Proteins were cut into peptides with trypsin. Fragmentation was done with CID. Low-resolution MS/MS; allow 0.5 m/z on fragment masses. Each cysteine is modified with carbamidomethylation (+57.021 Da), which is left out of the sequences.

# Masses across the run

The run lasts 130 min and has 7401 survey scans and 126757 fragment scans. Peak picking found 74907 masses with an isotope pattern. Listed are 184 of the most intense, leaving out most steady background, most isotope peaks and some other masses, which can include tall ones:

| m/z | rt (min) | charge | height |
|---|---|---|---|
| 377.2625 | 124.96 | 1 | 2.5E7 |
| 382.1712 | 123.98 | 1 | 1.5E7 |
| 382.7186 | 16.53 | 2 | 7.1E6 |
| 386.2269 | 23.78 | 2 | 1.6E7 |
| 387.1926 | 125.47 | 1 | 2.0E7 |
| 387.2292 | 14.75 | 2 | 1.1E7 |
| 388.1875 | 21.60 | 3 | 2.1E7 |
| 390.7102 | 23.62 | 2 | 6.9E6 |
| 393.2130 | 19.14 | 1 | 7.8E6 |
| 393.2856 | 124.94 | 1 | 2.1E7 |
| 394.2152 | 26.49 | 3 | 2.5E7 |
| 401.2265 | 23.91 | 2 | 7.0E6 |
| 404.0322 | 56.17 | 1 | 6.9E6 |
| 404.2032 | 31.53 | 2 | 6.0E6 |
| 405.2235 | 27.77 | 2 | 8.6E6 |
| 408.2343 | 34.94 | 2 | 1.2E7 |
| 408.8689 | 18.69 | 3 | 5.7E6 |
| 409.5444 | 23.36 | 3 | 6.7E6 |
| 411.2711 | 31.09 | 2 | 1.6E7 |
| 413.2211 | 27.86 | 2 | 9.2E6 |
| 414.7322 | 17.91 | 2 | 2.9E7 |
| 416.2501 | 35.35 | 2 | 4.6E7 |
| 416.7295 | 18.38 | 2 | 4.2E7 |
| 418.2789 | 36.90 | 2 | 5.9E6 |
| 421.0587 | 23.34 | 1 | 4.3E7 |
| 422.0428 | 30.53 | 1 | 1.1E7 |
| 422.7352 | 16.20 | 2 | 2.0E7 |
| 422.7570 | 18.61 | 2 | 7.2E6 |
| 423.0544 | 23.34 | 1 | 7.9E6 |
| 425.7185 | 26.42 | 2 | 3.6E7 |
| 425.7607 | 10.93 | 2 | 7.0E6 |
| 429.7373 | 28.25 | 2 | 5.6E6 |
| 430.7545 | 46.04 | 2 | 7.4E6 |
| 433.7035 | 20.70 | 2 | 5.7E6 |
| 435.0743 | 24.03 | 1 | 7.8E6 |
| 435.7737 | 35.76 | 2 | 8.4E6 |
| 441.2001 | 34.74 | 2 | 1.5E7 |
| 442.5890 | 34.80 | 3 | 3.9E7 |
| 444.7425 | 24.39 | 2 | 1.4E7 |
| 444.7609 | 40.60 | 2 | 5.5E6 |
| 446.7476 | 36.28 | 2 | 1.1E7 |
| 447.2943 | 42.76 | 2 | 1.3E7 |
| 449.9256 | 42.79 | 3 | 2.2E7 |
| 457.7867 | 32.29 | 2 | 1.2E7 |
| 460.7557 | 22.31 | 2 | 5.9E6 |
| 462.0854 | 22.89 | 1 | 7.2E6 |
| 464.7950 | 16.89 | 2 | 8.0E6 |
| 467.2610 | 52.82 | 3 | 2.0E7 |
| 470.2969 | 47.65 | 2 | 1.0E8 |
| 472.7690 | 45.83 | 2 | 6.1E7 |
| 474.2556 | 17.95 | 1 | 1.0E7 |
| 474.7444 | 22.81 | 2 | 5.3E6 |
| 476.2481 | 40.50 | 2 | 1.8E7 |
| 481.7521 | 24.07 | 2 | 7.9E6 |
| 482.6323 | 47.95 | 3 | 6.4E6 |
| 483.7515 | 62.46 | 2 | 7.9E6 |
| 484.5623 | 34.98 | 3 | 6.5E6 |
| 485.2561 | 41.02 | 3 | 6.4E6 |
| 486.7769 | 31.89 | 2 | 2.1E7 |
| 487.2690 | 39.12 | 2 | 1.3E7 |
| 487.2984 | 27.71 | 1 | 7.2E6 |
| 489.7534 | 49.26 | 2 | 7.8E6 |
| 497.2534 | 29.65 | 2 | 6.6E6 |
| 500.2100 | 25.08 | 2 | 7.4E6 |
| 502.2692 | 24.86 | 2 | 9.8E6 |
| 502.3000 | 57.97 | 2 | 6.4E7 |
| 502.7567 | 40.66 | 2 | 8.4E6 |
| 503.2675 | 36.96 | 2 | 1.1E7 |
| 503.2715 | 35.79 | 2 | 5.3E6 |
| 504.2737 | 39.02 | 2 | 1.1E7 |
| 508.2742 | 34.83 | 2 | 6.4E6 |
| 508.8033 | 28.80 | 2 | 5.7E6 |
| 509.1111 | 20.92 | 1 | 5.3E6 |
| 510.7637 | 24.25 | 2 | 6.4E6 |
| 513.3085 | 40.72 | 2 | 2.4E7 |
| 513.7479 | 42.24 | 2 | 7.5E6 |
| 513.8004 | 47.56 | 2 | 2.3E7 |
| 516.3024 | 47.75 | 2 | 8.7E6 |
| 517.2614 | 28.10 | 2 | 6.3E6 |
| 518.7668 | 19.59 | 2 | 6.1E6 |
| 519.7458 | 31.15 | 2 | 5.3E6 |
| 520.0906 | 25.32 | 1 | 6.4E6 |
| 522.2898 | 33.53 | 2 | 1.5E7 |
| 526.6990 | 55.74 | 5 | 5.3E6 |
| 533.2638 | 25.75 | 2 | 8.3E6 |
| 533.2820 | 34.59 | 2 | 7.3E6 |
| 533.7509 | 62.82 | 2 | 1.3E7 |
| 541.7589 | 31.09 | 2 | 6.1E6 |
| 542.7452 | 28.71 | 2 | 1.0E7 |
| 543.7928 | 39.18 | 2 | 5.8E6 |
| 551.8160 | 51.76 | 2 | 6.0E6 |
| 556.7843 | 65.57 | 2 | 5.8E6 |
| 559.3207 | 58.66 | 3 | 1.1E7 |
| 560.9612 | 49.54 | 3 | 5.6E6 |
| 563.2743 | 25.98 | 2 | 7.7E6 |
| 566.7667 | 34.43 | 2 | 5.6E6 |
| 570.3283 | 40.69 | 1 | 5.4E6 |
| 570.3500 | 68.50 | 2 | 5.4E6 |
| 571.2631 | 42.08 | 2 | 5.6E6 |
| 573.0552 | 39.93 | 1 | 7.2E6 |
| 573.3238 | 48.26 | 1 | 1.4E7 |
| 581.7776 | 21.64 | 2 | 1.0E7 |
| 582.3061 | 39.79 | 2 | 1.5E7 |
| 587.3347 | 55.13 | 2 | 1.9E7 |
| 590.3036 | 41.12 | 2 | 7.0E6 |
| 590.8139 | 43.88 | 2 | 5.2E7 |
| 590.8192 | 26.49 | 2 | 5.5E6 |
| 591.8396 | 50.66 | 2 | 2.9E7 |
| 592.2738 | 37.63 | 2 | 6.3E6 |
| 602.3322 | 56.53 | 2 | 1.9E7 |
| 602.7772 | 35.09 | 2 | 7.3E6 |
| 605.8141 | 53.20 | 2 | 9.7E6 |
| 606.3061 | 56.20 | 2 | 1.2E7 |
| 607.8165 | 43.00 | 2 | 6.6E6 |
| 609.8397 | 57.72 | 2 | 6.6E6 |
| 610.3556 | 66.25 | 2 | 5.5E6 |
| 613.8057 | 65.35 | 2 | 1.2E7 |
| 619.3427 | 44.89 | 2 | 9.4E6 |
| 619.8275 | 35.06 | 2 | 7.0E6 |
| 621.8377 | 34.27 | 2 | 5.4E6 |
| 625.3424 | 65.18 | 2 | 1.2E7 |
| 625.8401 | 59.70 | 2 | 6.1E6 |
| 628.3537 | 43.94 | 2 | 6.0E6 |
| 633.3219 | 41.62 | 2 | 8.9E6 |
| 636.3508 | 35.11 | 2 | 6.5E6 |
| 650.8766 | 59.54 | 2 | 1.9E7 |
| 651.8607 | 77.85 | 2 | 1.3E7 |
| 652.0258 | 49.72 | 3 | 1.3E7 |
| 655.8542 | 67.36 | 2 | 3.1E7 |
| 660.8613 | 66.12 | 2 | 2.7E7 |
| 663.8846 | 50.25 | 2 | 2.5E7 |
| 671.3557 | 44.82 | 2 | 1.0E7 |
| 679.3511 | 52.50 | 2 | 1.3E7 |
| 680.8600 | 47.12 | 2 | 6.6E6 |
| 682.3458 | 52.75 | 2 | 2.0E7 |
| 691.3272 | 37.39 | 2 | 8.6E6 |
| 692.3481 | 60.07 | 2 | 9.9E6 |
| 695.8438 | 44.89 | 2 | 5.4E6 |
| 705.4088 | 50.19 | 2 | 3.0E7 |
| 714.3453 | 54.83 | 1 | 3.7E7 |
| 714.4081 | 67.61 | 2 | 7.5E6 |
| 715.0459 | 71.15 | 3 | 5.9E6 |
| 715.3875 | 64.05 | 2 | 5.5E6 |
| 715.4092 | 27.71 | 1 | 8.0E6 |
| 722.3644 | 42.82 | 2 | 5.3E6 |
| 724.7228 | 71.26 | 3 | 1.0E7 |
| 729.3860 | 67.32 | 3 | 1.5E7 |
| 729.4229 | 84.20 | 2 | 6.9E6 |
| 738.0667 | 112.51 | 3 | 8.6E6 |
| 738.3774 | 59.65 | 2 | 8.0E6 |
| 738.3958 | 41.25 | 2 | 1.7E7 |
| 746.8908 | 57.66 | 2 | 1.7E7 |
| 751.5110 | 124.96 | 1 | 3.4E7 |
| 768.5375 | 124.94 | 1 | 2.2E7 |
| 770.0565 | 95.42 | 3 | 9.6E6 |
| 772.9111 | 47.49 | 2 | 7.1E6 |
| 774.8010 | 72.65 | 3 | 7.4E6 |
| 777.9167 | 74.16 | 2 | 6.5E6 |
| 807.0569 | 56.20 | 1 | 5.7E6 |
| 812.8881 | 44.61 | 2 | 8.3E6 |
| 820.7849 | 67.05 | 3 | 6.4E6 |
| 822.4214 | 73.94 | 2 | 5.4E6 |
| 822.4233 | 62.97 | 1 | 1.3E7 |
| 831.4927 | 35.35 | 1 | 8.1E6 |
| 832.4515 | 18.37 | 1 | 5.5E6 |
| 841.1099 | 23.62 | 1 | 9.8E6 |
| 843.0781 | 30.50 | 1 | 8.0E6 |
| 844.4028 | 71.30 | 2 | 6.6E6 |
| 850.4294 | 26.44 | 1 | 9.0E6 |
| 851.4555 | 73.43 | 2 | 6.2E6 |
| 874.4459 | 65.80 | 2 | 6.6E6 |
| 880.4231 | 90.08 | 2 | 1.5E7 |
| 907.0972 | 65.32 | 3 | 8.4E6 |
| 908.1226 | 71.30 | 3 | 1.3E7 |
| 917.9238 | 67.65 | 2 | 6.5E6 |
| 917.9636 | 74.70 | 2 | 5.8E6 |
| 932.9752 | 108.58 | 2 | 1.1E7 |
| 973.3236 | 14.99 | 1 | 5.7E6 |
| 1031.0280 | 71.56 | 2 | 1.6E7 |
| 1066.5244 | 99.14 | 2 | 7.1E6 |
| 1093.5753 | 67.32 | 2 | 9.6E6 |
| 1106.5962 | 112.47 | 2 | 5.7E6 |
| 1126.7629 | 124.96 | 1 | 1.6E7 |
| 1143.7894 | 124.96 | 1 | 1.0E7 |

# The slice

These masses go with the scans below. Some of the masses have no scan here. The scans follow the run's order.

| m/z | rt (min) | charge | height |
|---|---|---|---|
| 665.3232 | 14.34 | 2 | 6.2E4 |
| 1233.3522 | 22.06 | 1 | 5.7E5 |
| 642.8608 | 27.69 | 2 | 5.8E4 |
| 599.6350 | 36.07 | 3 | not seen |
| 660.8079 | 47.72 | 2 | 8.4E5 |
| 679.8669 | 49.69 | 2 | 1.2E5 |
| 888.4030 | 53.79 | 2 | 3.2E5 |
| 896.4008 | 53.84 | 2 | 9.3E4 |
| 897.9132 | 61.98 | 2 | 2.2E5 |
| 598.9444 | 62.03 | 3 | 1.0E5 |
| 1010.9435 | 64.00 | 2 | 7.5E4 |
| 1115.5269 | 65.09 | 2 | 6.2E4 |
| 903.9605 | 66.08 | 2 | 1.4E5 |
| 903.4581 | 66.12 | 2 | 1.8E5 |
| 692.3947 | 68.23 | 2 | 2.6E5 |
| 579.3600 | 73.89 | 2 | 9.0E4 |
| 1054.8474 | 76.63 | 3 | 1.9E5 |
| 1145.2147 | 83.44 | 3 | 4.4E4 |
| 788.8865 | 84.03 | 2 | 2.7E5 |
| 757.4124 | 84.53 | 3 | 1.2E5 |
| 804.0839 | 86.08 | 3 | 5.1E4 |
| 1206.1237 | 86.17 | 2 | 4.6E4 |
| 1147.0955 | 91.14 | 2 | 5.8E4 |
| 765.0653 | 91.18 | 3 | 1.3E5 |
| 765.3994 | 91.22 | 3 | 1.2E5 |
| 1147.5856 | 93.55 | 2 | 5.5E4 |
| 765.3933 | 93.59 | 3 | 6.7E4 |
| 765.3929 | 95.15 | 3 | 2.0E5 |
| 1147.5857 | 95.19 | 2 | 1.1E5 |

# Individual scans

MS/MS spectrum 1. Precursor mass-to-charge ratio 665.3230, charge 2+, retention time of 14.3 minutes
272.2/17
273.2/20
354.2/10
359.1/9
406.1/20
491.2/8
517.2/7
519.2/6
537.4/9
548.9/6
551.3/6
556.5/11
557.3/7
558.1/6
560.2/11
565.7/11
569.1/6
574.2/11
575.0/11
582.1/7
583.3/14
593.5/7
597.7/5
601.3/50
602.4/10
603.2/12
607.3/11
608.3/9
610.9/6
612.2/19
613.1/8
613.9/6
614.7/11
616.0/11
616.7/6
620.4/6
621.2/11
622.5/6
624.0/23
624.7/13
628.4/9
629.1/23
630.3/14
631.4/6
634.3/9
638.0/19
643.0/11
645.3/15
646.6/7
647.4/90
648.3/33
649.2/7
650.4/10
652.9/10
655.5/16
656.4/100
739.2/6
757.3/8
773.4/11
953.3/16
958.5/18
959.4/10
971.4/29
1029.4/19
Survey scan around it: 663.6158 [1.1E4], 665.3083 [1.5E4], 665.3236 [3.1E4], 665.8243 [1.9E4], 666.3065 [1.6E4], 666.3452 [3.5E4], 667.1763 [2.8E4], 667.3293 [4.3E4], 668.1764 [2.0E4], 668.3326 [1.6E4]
Peptide: GAATAGQQAGGTPDK (confidence 99%)
Peak assignments: a4 (273.2), b5-H2O (354.2), y3 (359.1), y5 (517.2), y6 (574.2), y13++ (601.3), y7 (645.3), precursor-H2O++ (656.4), y8 (773.4), y10 (958.5), y10 M+1 (959.4), b12 (971.4), y11 (1029.4)

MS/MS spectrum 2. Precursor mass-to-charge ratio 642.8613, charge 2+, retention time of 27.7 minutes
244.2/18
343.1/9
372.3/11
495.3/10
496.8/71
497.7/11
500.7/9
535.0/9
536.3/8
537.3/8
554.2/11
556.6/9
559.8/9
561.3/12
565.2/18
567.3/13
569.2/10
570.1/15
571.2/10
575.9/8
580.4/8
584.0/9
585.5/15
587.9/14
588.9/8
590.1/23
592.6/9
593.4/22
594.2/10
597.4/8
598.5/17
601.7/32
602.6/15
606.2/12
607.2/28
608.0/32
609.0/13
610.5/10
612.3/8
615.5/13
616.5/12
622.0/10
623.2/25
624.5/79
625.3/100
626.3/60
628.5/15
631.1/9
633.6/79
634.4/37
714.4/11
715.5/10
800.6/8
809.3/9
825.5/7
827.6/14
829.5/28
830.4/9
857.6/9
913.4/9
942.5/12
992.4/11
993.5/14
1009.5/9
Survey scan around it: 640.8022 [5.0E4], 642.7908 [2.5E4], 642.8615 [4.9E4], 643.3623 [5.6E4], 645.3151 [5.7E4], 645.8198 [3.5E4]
Peptide: VNEIDTQLKPK (confidence 99%)
Peak assignments: y2 (244.2), b3 (343.1), y3 (372.3), y9++ (536.3), b5-NH3 (554.2), y10++ (593.4), precursor-H2O++ (633.6), y6 (714.4), b7 (800.6), y7 (829.5), y7 M+1 (830.4), b8 (913.4), y8 (942.5)

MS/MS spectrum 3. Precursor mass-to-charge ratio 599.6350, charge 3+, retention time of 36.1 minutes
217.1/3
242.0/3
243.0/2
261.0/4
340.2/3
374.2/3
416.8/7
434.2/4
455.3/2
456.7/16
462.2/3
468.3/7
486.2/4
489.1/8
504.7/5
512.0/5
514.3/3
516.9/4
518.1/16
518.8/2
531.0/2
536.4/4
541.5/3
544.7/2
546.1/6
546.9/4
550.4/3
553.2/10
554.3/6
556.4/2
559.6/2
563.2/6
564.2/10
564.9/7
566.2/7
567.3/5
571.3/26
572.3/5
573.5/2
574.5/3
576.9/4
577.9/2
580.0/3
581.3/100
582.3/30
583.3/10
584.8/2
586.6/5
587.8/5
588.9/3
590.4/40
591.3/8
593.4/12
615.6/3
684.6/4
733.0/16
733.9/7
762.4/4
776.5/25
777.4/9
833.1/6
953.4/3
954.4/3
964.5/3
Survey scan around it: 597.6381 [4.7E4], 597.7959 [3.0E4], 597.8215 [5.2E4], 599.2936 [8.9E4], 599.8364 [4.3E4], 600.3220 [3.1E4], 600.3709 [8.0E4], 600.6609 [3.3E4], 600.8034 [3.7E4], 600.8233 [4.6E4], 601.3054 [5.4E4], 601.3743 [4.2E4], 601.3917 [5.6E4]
Peptide: MLSPHVLGEAHYNTAR isolated at M+1 (confidence 99%)
Peak assignments: y12+++ (456.7), y13+++ (489.1), precursor-H2O+++ (593.4), y13++ (733.0), y14++ (776.5), y15++ (833.1), b9 (964.5)

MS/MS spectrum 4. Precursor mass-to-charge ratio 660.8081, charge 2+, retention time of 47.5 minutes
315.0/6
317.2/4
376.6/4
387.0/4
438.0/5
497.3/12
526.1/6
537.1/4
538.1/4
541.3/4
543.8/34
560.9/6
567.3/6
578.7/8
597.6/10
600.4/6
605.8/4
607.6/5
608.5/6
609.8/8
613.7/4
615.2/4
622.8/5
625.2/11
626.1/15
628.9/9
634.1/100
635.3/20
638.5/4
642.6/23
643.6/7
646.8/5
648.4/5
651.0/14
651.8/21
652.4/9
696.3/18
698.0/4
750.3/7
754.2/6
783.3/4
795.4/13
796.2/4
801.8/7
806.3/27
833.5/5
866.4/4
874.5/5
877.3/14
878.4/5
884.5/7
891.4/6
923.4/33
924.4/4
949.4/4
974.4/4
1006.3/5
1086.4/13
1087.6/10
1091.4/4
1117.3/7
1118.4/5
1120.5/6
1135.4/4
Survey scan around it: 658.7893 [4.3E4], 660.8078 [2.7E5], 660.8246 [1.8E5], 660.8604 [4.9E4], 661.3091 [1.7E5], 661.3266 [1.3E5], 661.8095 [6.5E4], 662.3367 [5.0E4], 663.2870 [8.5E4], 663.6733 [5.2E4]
Peptide: AYYGAVEEFSGK (confidence 99%)
Peak assignments: b5 (526.1), y10++ (543.8), y5 (567.3), b6 (625.2), precursor-H2O++ (651.8), y6 (696.3), b7 (754.2), y7 (795.4), y7 M+1 (796.2), y8 (866.4), y9 (923.4), y9 M+1 (924.4), y10 (1086.4)

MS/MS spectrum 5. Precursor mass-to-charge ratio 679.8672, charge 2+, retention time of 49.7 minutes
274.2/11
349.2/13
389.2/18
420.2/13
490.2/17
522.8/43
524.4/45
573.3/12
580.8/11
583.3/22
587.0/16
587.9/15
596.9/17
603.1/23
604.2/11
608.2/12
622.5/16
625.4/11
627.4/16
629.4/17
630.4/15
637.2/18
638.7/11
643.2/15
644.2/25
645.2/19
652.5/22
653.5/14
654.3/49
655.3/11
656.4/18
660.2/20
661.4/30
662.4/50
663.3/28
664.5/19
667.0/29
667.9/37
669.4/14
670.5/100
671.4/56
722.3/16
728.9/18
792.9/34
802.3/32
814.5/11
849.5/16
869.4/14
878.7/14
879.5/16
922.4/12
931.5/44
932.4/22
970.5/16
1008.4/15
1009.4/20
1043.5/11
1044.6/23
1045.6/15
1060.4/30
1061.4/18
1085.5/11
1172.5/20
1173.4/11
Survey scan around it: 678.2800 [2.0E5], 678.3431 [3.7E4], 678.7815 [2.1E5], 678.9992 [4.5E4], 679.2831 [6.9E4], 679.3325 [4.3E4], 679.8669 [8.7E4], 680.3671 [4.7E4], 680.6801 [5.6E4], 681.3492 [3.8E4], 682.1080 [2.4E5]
Peptide: no confident match

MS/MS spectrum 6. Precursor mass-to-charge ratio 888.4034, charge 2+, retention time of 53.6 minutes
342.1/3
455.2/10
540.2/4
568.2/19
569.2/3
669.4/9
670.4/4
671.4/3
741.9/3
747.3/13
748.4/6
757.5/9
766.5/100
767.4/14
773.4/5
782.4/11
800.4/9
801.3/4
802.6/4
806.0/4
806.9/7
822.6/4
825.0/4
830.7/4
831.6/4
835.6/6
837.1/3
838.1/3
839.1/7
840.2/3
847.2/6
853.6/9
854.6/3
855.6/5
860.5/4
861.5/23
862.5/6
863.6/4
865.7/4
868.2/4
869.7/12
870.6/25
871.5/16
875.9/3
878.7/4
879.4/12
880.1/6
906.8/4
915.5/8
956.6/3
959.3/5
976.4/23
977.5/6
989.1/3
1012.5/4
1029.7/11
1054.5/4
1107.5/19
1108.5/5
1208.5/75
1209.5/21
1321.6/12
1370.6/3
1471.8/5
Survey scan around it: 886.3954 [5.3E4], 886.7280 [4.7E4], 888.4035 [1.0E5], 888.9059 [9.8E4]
Peptide: DEPLITMDNPEDTGTK (confidence 99%)
Peak assignments: b3 (342.1), b4 (455.2), a5 (540.2), b5 (568.2), b5 M+1 (569.2), b6 (669.4), b6 M+1 (670.4), y7 (747.3), y7 M+1 (748.4), y14-H2O++ (757.5), y14++ (766.5), b7-H2O (782.4), b7 (800.4), b7 M+1 (801.3), y8 (861.5), y8 M+1 (862.5), precursor-H2O++ (879.4), b8 (915.5), y9 (976.4), y9 M+1 (977.5), b9-NH3 (1012.5), b9 (1029.7), y10 (1107.5), y11 (1208.5), y11 M+1 (1209.5), y12 (1321.6), b12 (1370.6), b13 (1471.8)

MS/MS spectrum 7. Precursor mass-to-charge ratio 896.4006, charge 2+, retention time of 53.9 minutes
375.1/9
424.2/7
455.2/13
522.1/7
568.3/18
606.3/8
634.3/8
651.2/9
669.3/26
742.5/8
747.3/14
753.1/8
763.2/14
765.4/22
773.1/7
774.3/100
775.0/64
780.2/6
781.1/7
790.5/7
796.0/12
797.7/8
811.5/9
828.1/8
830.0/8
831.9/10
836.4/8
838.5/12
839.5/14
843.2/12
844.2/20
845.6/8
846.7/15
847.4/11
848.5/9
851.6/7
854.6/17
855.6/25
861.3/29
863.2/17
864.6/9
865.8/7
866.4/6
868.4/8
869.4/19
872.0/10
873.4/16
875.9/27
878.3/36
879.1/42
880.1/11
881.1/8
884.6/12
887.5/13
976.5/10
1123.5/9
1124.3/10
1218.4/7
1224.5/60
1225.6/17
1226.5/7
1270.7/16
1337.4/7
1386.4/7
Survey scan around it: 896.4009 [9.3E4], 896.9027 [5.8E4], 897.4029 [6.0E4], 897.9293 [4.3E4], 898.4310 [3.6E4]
Relative to scan 6, this peptide measures about 15.99 Da heavier. Recurring here: scan 6's b4, b5, b6, y7, y8 and y9. Moved by the same mass, divided by the ion's charge: scan 6's b12 to 1386.4, y10 to 1123.5, y11 to 1224.5, y14++ to 774.3.
Peptide: DEPLITM[+15.9949]DNPEDTGTK (confidence 99%)
Peak assignments: b4 (455.2), b5 (568.3), b6-H2O (651.2), b6 (669.3), y7 (747.3), y14++ (774.3), y15-H2O++ (830.0), y8 (861.3), precursor-H2O++ (887.5), y9 (976.5), y10 (1123.5), y11 (1224.5), y11 M+1 (1225.6), b12 (1386.4)

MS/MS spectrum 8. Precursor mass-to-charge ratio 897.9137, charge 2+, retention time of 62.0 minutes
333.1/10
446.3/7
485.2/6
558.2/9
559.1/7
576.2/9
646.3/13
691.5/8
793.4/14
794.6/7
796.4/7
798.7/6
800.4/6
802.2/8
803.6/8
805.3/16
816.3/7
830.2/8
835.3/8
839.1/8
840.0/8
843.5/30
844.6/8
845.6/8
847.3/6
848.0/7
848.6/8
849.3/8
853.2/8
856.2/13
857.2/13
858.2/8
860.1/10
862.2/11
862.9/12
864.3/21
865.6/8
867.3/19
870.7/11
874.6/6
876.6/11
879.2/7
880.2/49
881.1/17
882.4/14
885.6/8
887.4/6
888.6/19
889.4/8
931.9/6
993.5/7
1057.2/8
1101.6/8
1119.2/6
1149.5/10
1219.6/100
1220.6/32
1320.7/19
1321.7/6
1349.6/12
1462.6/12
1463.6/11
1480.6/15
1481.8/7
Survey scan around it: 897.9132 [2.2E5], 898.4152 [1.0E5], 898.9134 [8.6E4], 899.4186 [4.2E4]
Peptide: NAECTPEEAFSIIGEK (confidence 99%)
Peak assignments: y3 (333.1), y4 (446.3), b5-H2O (558.2), b5 (576.2), y6 (646.3), y7 (793.4), y7 M+1 (794.6), y14-H2O++ (796.4), b7 (802.2), y14++ (805.3), y8 (864.3), y9 (993.5), b10 (1149.5), y11 (1219.6), y11 M+1 (1220.6), y12 (1320.7), y12 M+1 (1321.7), b12 (1349.6), b13 (1462.6), y13 (1480.6), y13 M+1 (1481.8)

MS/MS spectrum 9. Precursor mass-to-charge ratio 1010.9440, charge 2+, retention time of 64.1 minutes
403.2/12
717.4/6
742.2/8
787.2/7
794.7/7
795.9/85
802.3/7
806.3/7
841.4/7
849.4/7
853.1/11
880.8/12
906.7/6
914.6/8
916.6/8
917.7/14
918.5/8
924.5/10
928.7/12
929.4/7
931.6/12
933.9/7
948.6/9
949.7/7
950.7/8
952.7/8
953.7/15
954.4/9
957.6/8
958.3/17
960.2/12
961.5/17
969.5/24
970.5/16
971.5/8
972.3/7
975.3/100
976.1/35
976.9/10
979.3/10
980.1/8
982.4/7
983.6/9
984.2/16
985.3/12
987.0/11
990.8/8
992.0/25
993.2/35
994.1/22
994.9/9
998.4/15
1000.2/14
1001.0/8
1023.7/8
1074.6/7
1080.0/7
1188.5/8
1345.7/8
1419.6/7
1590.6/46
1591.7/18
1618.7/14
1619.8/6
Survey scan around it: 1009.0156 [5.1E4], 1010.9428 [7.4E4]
Peptide: IFGLPGDDQMDDDAKPSAE (confidence 90%)
Peak assignments: y4 or a4 (403.2), y7 (717.4), y15++ (795.9), y17++ (880.8), y18++ (954.4), b10 (1074.6), y11-H2O (1188.5), b13 (1419.6), y15 (1590.6), y15 M+1 (1591.7), b15 (1618.7), b15 M+1 (1619.8)

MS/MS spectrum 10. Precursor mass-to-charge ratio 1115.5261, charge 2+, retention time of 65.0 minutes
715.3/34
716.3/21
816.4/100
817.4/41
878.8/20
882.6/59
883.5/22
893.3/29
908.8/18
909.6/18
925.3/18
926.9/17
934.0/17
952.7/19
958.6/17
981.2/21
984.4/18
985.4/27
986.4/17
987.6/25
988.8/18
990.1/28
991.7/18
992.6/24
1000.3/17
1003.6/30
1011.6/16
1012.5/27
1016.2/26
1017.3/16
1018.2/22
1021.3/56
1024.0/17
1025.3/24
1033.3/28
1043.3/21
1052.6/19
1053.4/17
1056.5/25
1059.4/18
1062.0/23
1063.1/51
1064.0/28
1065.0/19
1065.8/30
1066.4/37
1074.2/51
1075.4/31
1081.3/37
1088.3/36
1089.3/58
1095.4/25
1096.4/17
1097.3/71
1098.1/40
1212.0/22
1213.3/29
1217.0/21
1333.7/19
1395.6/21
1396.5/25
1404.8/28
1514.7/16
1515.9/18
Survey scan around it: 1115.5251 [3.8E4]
Peptide: GYFNNTEATQSTVTPDGWLK isolated at M+1 (confidence 30%)
Peak assignments: y6 (715.3), y7 (816.4), y7 M+1 (817.4), b9-NH3 (981.2), b11 (1213.3), b13-H2O (1395.6), b13-NH3 (1396.5), b14 or y14-H2O (1514.7)

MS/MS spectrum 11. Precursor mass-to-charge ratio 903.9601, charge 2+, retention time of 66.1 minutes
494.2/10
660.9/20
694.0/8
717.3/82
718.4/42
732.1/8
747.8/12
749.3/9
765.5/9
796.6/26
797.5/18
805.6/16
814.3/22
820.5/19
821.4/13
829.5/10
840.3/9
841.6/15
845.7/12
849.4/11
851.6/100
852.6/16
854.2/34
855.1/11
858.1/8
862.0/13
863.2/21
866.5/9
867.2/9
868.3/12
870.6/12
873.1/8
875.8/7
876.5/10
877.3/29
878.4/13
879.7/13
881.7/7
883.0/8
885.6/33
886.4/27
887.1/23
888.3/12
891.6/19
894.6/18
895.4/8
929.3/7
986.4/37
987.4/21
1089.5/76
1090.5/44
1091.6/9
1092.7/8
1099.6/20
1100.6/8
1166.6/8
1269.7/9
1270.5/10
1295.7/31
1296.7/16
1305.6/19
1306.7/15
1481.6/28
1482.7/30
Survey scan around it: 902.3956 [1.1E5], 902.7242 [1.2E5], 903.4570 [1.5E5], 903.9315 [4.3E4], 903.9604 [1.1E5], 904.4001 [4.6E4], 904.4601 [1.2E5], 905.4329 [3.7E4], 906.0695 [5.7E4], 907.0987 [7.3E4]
Peptide: VPQPDGIIGPDPYYFK isolated at M+1 (confidence 99%)
Peak assignments: y5 (717.3), y5 M+1 (718.4), y14++ (805.6), y6-H2O (814.3), b8 (820.5), b8 M+1 (821.4), y15++ (854.2), b9 (877.3), b9 M+1 (878.4), precursor-H2O++ (894.6), y7 (929.3), y8 (986.4), y8 M+1 (987.4), b11 (1089.5), b11 M+1 (1090.5), y9 (1099.6), y9 M+1 (1100.6), y11 (1269.7), y13 (1481.6), y13 M+1 (1482.7)

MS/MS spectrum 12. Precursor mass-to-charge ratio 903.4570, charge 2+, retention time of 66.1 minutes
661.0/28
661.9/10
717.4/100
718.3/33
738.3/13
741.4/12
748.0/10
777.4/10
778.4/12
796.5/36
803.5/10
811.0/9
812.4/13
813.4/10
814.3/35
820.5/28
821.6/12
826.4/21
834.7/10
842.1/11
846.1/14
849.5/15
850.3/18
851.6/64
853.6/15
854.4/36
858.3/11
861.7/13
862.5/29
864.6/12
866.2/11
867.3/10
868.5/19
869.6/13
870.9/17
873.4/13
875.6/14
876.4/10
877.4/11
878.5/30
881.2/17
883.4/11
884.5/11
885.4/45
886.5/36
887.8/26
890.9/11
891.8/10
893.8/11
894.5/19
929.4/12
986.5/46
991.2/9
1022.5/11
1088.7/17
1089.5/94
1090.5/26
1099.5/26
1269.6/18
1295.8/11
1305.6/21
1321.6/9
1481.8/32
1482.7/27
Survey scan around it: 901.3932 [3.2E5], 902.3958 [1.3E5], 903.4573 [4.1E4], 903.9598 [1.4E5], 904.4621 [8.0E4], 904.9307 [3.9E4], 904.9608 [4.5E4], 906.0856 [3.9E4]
Peptide: VPQPDGIIGPDPYYFK (confidence 90%)
Peak assignments: y5 (717.4), y5 M+1 (718.3), y13++ (741.4), b8-NH3 (803.5), b8 (820.5), b8 M+1 (821.6), y15++ (854.4), precursor-H2O++ (894.5), y7 (929.4), y8 (986.5), b11 (1089.5), b11 M+1 (1090.5), y9 (1099.5), y11 (1269.6), y13 (1481.8), y13 M+1 (1482.7)

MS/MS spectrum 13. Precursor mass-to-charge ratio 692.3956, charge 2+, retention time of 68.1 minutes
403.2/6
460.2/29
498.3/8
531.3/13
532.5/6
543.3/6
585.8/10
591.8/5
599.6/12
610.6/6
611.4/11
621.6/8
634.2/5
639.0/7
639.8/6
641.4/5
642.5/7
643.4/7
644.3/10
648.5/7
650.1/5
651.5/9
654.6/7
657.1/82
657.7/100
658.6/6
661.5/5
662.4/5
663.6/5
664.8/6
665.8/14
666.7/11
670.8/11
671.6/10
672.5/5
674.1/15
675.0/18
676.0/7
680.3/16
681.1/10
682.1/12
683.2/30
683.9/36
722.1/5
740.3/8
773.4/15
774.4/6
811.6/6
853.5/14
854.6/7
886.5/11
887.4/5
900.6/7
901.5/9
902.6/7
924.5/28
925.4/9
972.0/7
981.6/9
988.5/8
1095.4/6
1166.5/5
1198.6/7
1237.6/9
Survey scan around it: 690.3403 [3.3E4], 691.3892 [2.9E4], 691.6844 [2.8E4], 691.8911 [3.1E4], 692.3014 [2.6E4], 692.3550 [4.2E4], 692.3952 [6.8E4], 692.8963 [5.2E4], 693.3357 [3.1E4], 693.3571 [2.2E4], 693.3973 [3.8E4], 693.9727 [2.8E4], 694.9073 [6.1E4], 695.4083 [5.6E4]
Peptide: LAAELLELAGNAAK (confidence 50%) or LAAEILELAGNAAK (confidence 50%)
I/L variants: identical fragment masses.
Peak assignments under the best match: y4 (403.2), y5 (460.2), b5 (498.3), y6 (531.3), y6 M+1 (532.5), b6 (611.4), y7 (644.3), precursor-H2O++ (683.2), b7 (740.3), y8 (773.4), y8 M+1 (774.4), b8 (853.5), b8 M+1 (854.6), y9 (886.5), y9 M+1 (887.4), b9 (924.5), b9 M+1 (925.4), b10 (981.6), b12 (1166.5), b13 (1237.6)

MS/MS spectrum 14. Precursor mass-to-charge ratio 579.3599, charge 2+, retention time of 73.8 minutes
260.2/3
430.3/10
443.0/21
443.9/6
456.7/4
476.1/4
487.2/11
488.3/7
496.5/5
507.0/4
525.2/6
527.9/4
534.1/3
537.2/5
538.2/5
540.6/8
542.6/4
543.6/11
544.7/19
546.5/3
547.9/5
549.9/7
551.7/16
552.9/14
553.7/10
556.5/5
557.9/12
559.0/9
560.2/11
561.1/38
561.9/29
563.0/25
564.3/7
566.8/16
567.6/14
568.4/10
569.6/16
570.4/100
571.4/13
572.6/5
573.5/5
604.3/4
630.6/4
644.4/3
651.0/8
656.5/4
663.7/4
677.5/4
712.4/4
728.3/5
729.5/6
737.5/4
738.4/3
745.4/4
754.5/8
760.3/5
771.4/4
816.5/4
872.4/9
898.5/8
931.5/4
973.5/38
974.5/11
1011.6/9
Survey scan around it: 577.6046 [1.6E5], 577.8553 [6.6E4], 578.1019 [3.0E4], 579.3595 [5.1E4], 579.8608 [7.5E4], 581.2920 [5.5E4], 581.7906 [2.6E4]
Peptide: AITTDILGLIK (confidence 99%)
Peak assignments: y2 (260.2), y4 (430.3), y9++ (487.2), precursor-H2O++ (570.4), y6 (656.5), b7 (728.3), y7-NH3 (754.5), y7 (771.4), y8 (872.4), b9 (898.5), y9 (973.5), y9 M+1 (974.5), b10 (1011.6)

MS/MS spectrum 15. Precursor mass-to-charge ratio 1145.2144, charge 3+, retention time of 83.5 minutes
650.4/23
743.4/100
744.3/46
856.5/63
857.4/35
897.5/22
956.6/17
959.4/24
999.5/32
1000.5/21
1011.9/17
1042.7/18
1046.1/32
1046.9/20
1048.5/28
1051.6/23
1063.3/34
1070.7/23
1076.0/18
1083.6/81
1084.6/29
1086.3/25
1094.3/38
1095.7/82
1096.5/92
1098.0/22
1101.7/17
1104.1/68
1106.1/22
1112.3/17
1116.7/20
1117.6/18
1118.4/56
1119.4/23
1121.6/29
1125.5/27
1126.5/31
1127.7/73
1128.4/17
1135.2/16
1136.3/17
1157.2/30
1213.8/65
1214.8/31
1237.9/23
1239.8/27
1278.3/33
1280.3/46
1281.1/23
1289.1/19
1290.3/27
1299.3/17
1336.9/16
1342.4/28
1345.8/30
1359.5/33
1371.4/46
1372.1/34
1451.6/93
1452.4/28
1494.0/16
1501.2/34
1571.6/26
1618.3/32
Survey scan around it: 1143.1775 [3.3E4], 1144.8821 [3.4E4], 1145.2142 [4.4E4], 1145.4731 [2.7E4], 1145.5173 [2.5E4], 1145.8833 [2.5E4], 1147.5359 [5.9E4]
Peptide: VVSFVCWELFDEQSDEYKESVLPEAVTAR isolated at M+1 (confidence 90%)
Peak assignments: y12++ (650.4), y7 (743.4), y7 M+1 (744.3), y8 (856.5), y8 M+1 (857.4), y16++ (897.5), y10 (1042.7), y19++ (1083.6), y20++ (1157.2), y21++ (1213.8), b20++ (1239.8), y22++ (1278.3), b21++ (1289.1), b22++ (1345.8), y23++ (1371.4), y24++ (1451.6), b25++ (1494.0)

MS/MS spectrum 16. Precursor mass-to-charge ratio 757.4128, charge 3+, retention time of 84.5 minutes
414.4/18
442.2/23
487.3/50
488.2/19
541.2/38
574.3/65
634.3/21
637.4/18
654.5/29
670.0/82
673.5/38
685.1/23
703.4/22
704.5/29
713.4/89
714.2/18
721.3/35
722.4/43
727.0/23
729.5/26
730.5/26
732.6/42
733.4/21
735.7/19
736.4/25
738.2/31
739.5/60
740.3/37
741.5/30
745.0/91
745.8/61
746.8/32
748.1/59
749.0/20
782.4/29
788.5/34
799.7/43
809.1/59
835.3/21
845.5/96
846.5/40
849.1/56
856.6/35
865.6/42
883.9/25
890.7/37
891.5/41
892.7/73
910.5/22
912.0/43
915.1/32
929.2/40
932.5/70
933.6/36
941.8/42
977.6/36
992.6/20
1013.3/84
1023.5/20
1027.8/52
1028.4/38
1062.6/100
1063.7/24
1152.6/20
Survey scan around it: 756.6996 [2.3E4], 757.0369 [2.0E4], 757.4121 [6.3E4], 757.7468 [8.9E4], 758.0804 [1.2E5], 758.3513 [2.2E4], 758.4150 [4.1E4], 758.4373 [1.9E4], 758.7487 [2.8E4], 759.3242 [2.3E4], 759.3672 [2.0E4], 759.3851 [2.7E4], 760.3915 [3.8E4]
Peptide: LTNIVLQQLEDASGDVSGLAVK (confidence 99%)
Peak assignments: b4 (442.2), y5 (487.3), y5 M+1 (488.2), b5 (541.2), y6 (574.3), b11++ (634.3), b6-NH3 (637.4), b6 (654.5), b12++ (670.0), y7 (673.5), b13-H2O++ (704.5), b13++ (713.4), y15++ (745.0), b7 (782.4), y8 (788.5), b15++ (799.7), y16++ (809.1), y9 (845.5), y9 M+1 (846.5), b16++ (849.1), y17++ (865.6), b17++ (892.7), b8 (910.5), y18++ (915.1), y10 (932.5), y10 M+1 (933.6), b19++ (977.6), b20++ (1013.3), b9 (1023.5), y20++ (1028.4), b21++ (1062.6), b10 (1152.6)

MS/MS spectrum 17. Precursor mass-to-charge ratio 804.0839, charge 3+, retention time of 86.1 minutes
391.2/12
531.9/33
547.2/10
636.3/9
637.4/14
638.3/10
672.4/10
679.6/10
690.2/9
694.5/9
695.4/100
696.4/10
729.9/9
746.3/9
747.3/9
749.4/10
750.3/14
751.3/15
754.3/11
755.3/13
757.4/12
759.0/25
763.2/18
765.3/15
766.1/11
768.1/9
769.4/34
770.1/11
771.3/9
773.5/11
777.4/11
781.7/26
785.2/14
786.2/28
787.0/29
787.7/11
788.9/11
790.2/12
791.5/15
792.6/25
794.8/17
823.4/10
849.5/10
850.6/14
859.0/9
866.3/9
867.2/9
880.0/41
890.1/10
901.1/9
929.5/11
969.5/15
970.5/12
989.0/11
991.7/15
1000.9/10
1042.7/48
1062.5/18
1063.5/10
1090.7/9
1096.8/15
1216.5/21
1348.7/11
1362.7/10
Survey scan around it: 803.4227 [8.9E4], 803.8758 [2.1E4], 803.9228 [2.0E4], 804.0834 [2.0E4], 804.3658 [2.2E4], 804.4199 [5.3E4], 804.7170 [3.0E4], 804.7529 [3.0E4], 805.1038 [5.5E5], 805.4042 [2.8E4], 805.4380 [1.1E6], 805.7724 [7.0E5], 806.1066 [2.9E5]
Peptide: FTTLLNTSLVEEPVTAFGDDLK (confidence 90%)
Peak assignments: y10++ (531.9), y5 (547.2), b6-H2O (672.4), y6 (694.5), y7 (765.3), b7 (791.5), b15++ (823.4), b16++ (859.0), y8 (866.3), b9 (991.7), y10 (1062.5), y10 M+1 (1063.5), b10 (1090.7), b12 (1348.7)

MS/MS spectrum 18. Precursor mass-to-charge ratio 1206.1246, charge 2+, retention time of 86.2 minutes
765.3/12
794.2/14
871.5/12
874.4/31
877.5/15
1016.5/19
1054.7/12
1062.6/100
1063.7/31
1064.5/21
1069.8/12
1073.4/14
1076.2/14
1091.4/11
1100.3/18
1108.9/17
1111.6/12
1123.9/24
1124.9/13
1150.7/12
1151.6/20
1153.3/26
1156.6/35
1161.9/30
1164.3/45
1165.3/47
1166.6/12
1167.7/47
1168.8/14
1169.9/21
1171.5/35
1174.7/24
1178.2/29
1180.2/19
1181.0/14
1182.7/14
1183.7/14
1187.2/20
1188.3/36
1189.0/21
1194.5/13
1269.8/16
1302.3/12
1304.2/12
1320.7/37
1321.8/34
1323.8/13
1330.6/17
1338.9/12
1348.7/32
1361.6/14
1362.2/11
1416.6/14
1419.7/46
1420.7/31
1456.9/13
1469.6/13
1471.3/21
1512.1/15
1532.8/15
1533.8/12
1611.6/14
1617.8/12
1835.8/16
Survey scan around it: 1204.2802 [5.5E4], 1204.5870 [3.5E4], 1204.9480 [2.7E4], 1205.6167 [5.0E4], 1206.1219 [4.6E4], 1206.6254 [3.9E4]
Peptide: FTTLLNTSLVEEPVTAFGDDLK isolated at M+1 (confidence 60%)
Peak assignments: y7 (765.3), y10 (1062.6), y10 M+1 (1063.7), y12 (1320.7), y12 M+1 (1321.8), b12-H2O (1330.6), b12 (1348.7), y13 (1419.7), y13 M+1 (1420.7), y14 (1532.8), y14 M+1 (1533.8)

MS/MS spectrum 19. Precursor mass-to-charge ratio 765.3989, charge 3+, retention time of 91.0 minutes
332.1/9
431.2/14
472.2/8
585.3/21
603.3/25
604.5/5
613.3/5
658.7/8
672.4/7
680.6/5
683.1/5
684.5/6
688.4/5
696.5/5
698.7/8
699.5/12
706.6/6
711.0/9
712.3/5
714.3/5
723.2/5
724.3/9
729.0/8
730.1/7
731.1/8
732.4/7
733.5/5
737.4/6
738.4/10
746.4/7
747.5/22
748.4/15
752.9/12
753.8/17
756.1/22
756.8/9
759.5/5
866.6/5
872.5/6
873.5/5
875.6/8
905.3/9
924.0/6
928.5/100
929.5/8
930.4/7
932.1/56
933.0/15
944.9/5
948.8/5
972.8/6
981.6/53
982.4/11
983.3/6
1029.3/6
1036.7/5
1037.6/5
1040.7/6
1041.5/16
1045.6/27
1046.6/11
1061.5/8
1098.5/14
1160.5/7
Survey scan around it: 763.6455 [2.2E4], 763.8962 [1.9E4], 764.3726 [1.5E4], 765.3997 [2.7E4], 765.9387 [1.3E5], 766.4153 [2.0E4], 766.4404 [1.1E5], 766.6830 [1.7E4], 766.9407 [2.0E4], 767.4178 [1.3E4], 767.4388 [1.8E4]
Peptide: LVDTNGAGDAFVGGFLSQLVQGK isolated at M+1 (confidence 90%)
Peak assignments: y3 (332.1), y4 (431.2), y6 (672.4), y8 (872.5), b19++ (932.1), b20++ (981.6), y21++ (1041.5), b21++ (1045.6), b11 (1061.5), b12 (1160.5)

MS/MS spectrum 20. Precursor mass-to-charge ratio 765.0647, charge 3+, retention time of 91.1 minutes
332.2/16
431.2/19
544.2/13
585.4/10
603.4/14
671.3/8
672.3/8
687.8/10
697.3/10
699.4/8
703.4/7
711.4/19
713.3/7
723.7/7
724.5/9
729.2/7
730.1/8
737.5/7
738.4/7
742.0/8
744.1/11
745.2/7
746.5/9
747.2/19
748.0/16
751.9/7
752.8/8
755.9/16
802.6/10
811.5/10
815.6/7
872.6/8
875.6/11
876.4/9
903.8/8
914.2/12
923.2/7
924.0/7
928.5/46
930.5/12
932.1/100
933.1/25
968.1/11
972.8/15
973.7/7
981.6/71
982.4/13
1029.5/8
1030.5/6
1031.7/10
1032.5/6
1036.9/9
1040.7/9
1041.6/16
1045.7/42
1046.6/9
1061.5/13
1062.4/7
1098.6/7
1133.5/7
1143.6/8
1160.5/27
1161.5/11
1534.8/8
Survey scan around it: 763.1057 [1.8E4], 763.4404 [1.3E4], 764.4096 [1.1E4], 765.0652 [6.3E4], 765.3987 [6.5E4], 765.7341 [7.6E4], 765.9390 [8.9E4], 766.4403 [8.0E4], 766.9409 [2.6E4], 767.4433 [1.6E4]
Peptide: LVDTNGAGDAFVGGFLSQLVQGK (confidence 99%)
Peak assignments: y3 (332.2), y4 (431.2), y5 (544.2), b7 (671.3), y6 (672.3), b15++ (711.4), b17++ (811.5), y8 (872.6), b18++ (875.6), b19++ (932.1), b20++ (981.6), b21++ (1045.7), b11 (1061.5), b11 M+1 (1062.4), y11 (1133.5), b12 (1160.5), b12 M+1 (1161.5), b16 (1534.8)

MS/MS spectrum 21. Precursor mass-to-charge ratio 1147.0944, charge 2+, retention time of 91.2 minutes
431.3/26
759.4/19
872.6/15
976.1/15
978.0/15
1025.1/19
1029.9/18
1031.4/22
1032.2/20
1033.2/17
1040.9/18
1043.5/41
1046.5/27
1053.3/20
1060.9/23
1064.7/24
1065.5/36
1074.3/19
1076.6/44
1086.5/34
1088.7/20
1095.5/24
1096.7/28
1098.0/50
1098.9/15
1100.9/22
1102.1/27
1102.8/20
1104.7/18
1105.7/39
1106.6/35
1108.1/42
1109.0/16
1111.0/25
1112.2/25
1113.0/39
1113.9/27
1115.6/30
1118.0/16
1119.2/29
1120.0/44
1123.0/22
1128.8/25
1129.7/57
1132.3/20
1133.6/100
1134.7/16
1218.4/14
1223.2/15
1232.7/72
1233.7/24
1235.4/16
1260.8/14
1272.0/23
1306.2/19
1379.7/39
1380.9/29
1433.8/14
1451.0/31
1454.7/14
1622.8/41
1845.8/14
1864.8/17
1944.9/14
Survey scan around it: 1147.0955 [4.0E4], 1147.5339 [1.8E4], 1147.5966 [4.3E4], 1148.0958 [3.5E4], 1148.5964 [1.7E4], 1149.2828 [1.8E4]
The same neutral mass as scan 20, at another charge and at about the same time. Recurring here: that scan's y4, y8 and y11.
Peptide: LVDTNGAGDAFVGGFLSQLVQGK (confidence 99%)
Peak assignments: y4 (431.3), y7 (759.4), y8 (872.6), b11-H2O (1043.5), y10 (1076.6), y11 (1133.6), y11 M+1 (1134.7), y12 (1232.7), y12 M+1 (1233.7), y13 (1379.7), y14-NH3 (1433.8), y14 (1451.0), y16 (1622.8), y19 (1864.8), b20-NH3 (1944.9)

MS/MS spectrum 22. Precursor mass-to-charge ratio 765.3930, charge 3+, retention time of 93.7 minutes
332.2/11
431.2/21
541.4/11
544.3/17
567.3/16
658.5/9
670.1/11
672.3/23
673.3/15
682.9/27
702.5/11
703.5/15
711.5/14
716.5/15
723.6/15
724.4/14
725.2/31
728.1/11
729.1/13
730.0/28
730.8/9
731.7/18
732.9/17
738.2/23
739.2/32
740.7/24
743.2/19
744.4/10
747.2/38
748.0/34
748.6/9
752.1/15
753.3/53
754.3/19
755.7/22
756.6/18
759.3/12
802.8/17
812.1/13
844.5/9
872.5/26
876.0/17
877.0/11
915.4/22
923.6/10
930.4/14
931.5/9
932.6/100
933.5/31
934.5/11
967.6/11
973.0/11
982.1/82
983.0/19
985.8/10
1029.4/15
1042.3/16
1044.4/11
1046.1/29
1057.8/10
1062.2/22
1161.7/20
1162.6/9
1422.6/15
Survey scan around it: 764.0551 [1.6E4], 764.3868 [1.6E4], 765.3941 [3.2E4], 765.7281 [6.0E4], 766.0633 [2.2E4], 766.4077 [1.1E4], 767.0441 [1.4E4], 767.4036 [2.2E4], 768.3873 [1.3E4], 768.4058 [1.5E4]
Against scan 21, this peptide measures about 0.98 Da heavier. Recurring here: scan 21's y4, y7 and y8.
Peptide: LVDTN[+0.9840]GAGDAFVGGFLSQLVQGK (confidence 95%)
Peak assignments: y3 (332.2), y4 (431.2), y5 or b5 (544.3), y11++ (567.3), y6 or b7 (672.3), b8 (729.1), y7 (759.3), b17-H2O++ or y16-H2O++ (802.8), y16++ or b17++ (812.1), b9 (844.5), y8 (872.5), y18++ or b18++ (876.0), b10 (915.4), b19-H2O++ (923.6), b19++ (932.6), b20-H2O++ (973.0), b20++ (982.1), b11-H2O (1044.4), b21++ (1046.1), b11 (1062.2), b12 (1161.7), b12 M+1 (1162.6), b15 (1422.6)

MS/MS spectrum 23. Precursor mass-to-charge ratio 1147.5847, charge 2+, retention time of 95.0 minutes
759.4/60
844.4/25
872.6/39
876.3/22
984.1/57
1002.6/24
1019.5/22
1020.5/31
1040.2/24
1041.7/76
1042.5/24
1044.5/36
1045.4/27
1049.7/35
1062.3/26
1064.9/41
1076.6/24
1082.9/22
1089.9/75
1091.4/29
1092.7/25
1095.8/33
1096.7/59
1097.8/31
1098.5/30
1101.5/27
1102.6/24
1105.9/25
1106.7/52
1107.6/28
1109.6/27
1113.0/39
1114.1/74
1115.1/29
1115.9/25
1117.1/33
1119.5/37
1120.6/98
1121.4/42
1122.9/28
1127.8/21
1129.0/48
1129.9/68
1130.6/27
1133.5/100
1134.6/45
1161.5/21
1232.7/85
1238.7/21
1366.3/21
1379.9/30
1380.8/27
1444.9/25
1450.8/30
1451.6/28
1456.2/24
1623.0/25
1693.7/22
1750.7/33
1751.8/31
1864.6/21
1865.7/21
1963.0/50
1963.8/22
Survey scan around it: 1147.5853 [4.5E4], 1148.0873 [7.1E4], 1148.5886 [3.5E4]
Same neutral mass as scan 22, in a different charge state. The peaks in common include that scan's b9, b11, b12, y7 and y8.
Peptide: LVDTN[+0.9840]GAGDAFVGGFLSQLVQGK (confidence 85%)
Peak assignments: y7 (759.4), b9 (844.4), y8 (872.6), y18++ (876.3), y20++ (984.1), y9-NH3 (1002.6), y9 (1019.5), y21++ (1041.7), b11 (1062.3), y10 (1076.6), y22++ (1091.4), y11 (1133.5), y11 M+1 (1134.6), b12 (1161.5), y12 (1232.7), y13 (1379.9), y13 M+1 (1380.8), y14 (1450.8), y14 M+1 (1451.6), y16 (1623.0), y17 (1693.7), y18 or b18 (1750.7), b20 (1963.0)

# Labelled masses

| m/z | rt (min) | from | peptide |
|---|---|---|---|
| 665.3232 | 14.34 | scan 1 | GAATAGQQAGGTPDK |
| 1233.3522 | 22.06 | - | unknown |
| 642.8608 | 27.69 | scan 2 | VNEIDTQLKPK |
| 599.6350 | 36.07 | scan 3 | MLSPHVLGEAHYNTAR isolated at M+1 |
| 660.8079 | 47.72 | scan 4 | AYYGAVEEFSGK |
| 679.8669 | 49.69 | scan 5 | unknown |
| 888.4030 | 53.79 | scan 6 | DEPLITMDNPEDTGTK |
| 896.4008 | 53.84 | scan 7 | DEPLITM[+15.9949]DNPEDTGTK |
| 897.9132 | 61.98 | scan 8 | NAECTPEEAFSIIGEK |
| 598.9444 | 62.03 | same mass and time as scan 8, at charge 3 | NAECTPEEAFSIIGEK |
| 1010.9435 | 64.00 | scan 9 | IFGLPGDDQMDDDAKPSAE |
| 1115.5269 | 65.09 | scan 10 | GYFNNTEATQSTVTPDGWLK isolated at M+1 (only a guess) |
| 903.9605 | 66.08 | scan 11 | VPQPDGIIGPDPYYFK isolated at M+1 |
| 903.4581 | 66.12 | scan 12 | VPQPDGIIGPDPYYFK |
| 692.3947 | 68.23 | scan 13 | LAAELLELAGNAAK (I or L uncertain) |
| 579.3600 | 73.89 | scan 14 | AITTDILGLIK |
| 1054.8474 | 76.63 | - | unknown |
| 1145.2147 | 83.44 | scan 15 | VVSFVCWELFDEQSDEYKESVLPEAVTAR isolated at M+1 |
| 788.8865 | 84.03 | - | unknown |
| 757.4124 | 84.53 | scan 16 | LTNIVLQQLEDASGDVSGLAVK |
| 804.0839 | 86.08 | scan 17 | FTTLLNTSLVEEPVTAFGDDLK |
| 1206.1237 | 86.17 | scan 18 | FTTLLNTSLVEEPVTAFGDDLK isolated at M+1 (uncertain) |
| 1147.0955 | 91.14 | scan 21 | LVDTNGAGDAFVGGFLSQLVQGK |
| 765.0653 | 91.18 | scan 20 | LVDTNGAGDAFVGGFLSQLVQGK |
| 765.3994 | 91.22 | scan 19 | LVDTNGAGDAFVGGFLSQLVQGK isolated at M+1 |
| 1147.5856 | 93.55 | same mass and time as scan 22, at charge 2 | LVDTN[+0.9840]GAGDAFVGGFLSQLVQGK |
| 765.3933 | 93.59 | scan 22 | LVDTN[+0.9840]GAGDAFVGGFLSQLVQGK |
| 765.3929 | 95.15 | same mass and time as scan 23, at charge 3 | LVDTN[+0.9840]GAGDAFVGGFLSQLVQGK |
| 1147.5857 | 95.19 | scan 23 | LVDTN[+0.9840]GAGDAFVGGFLSQLVQGK |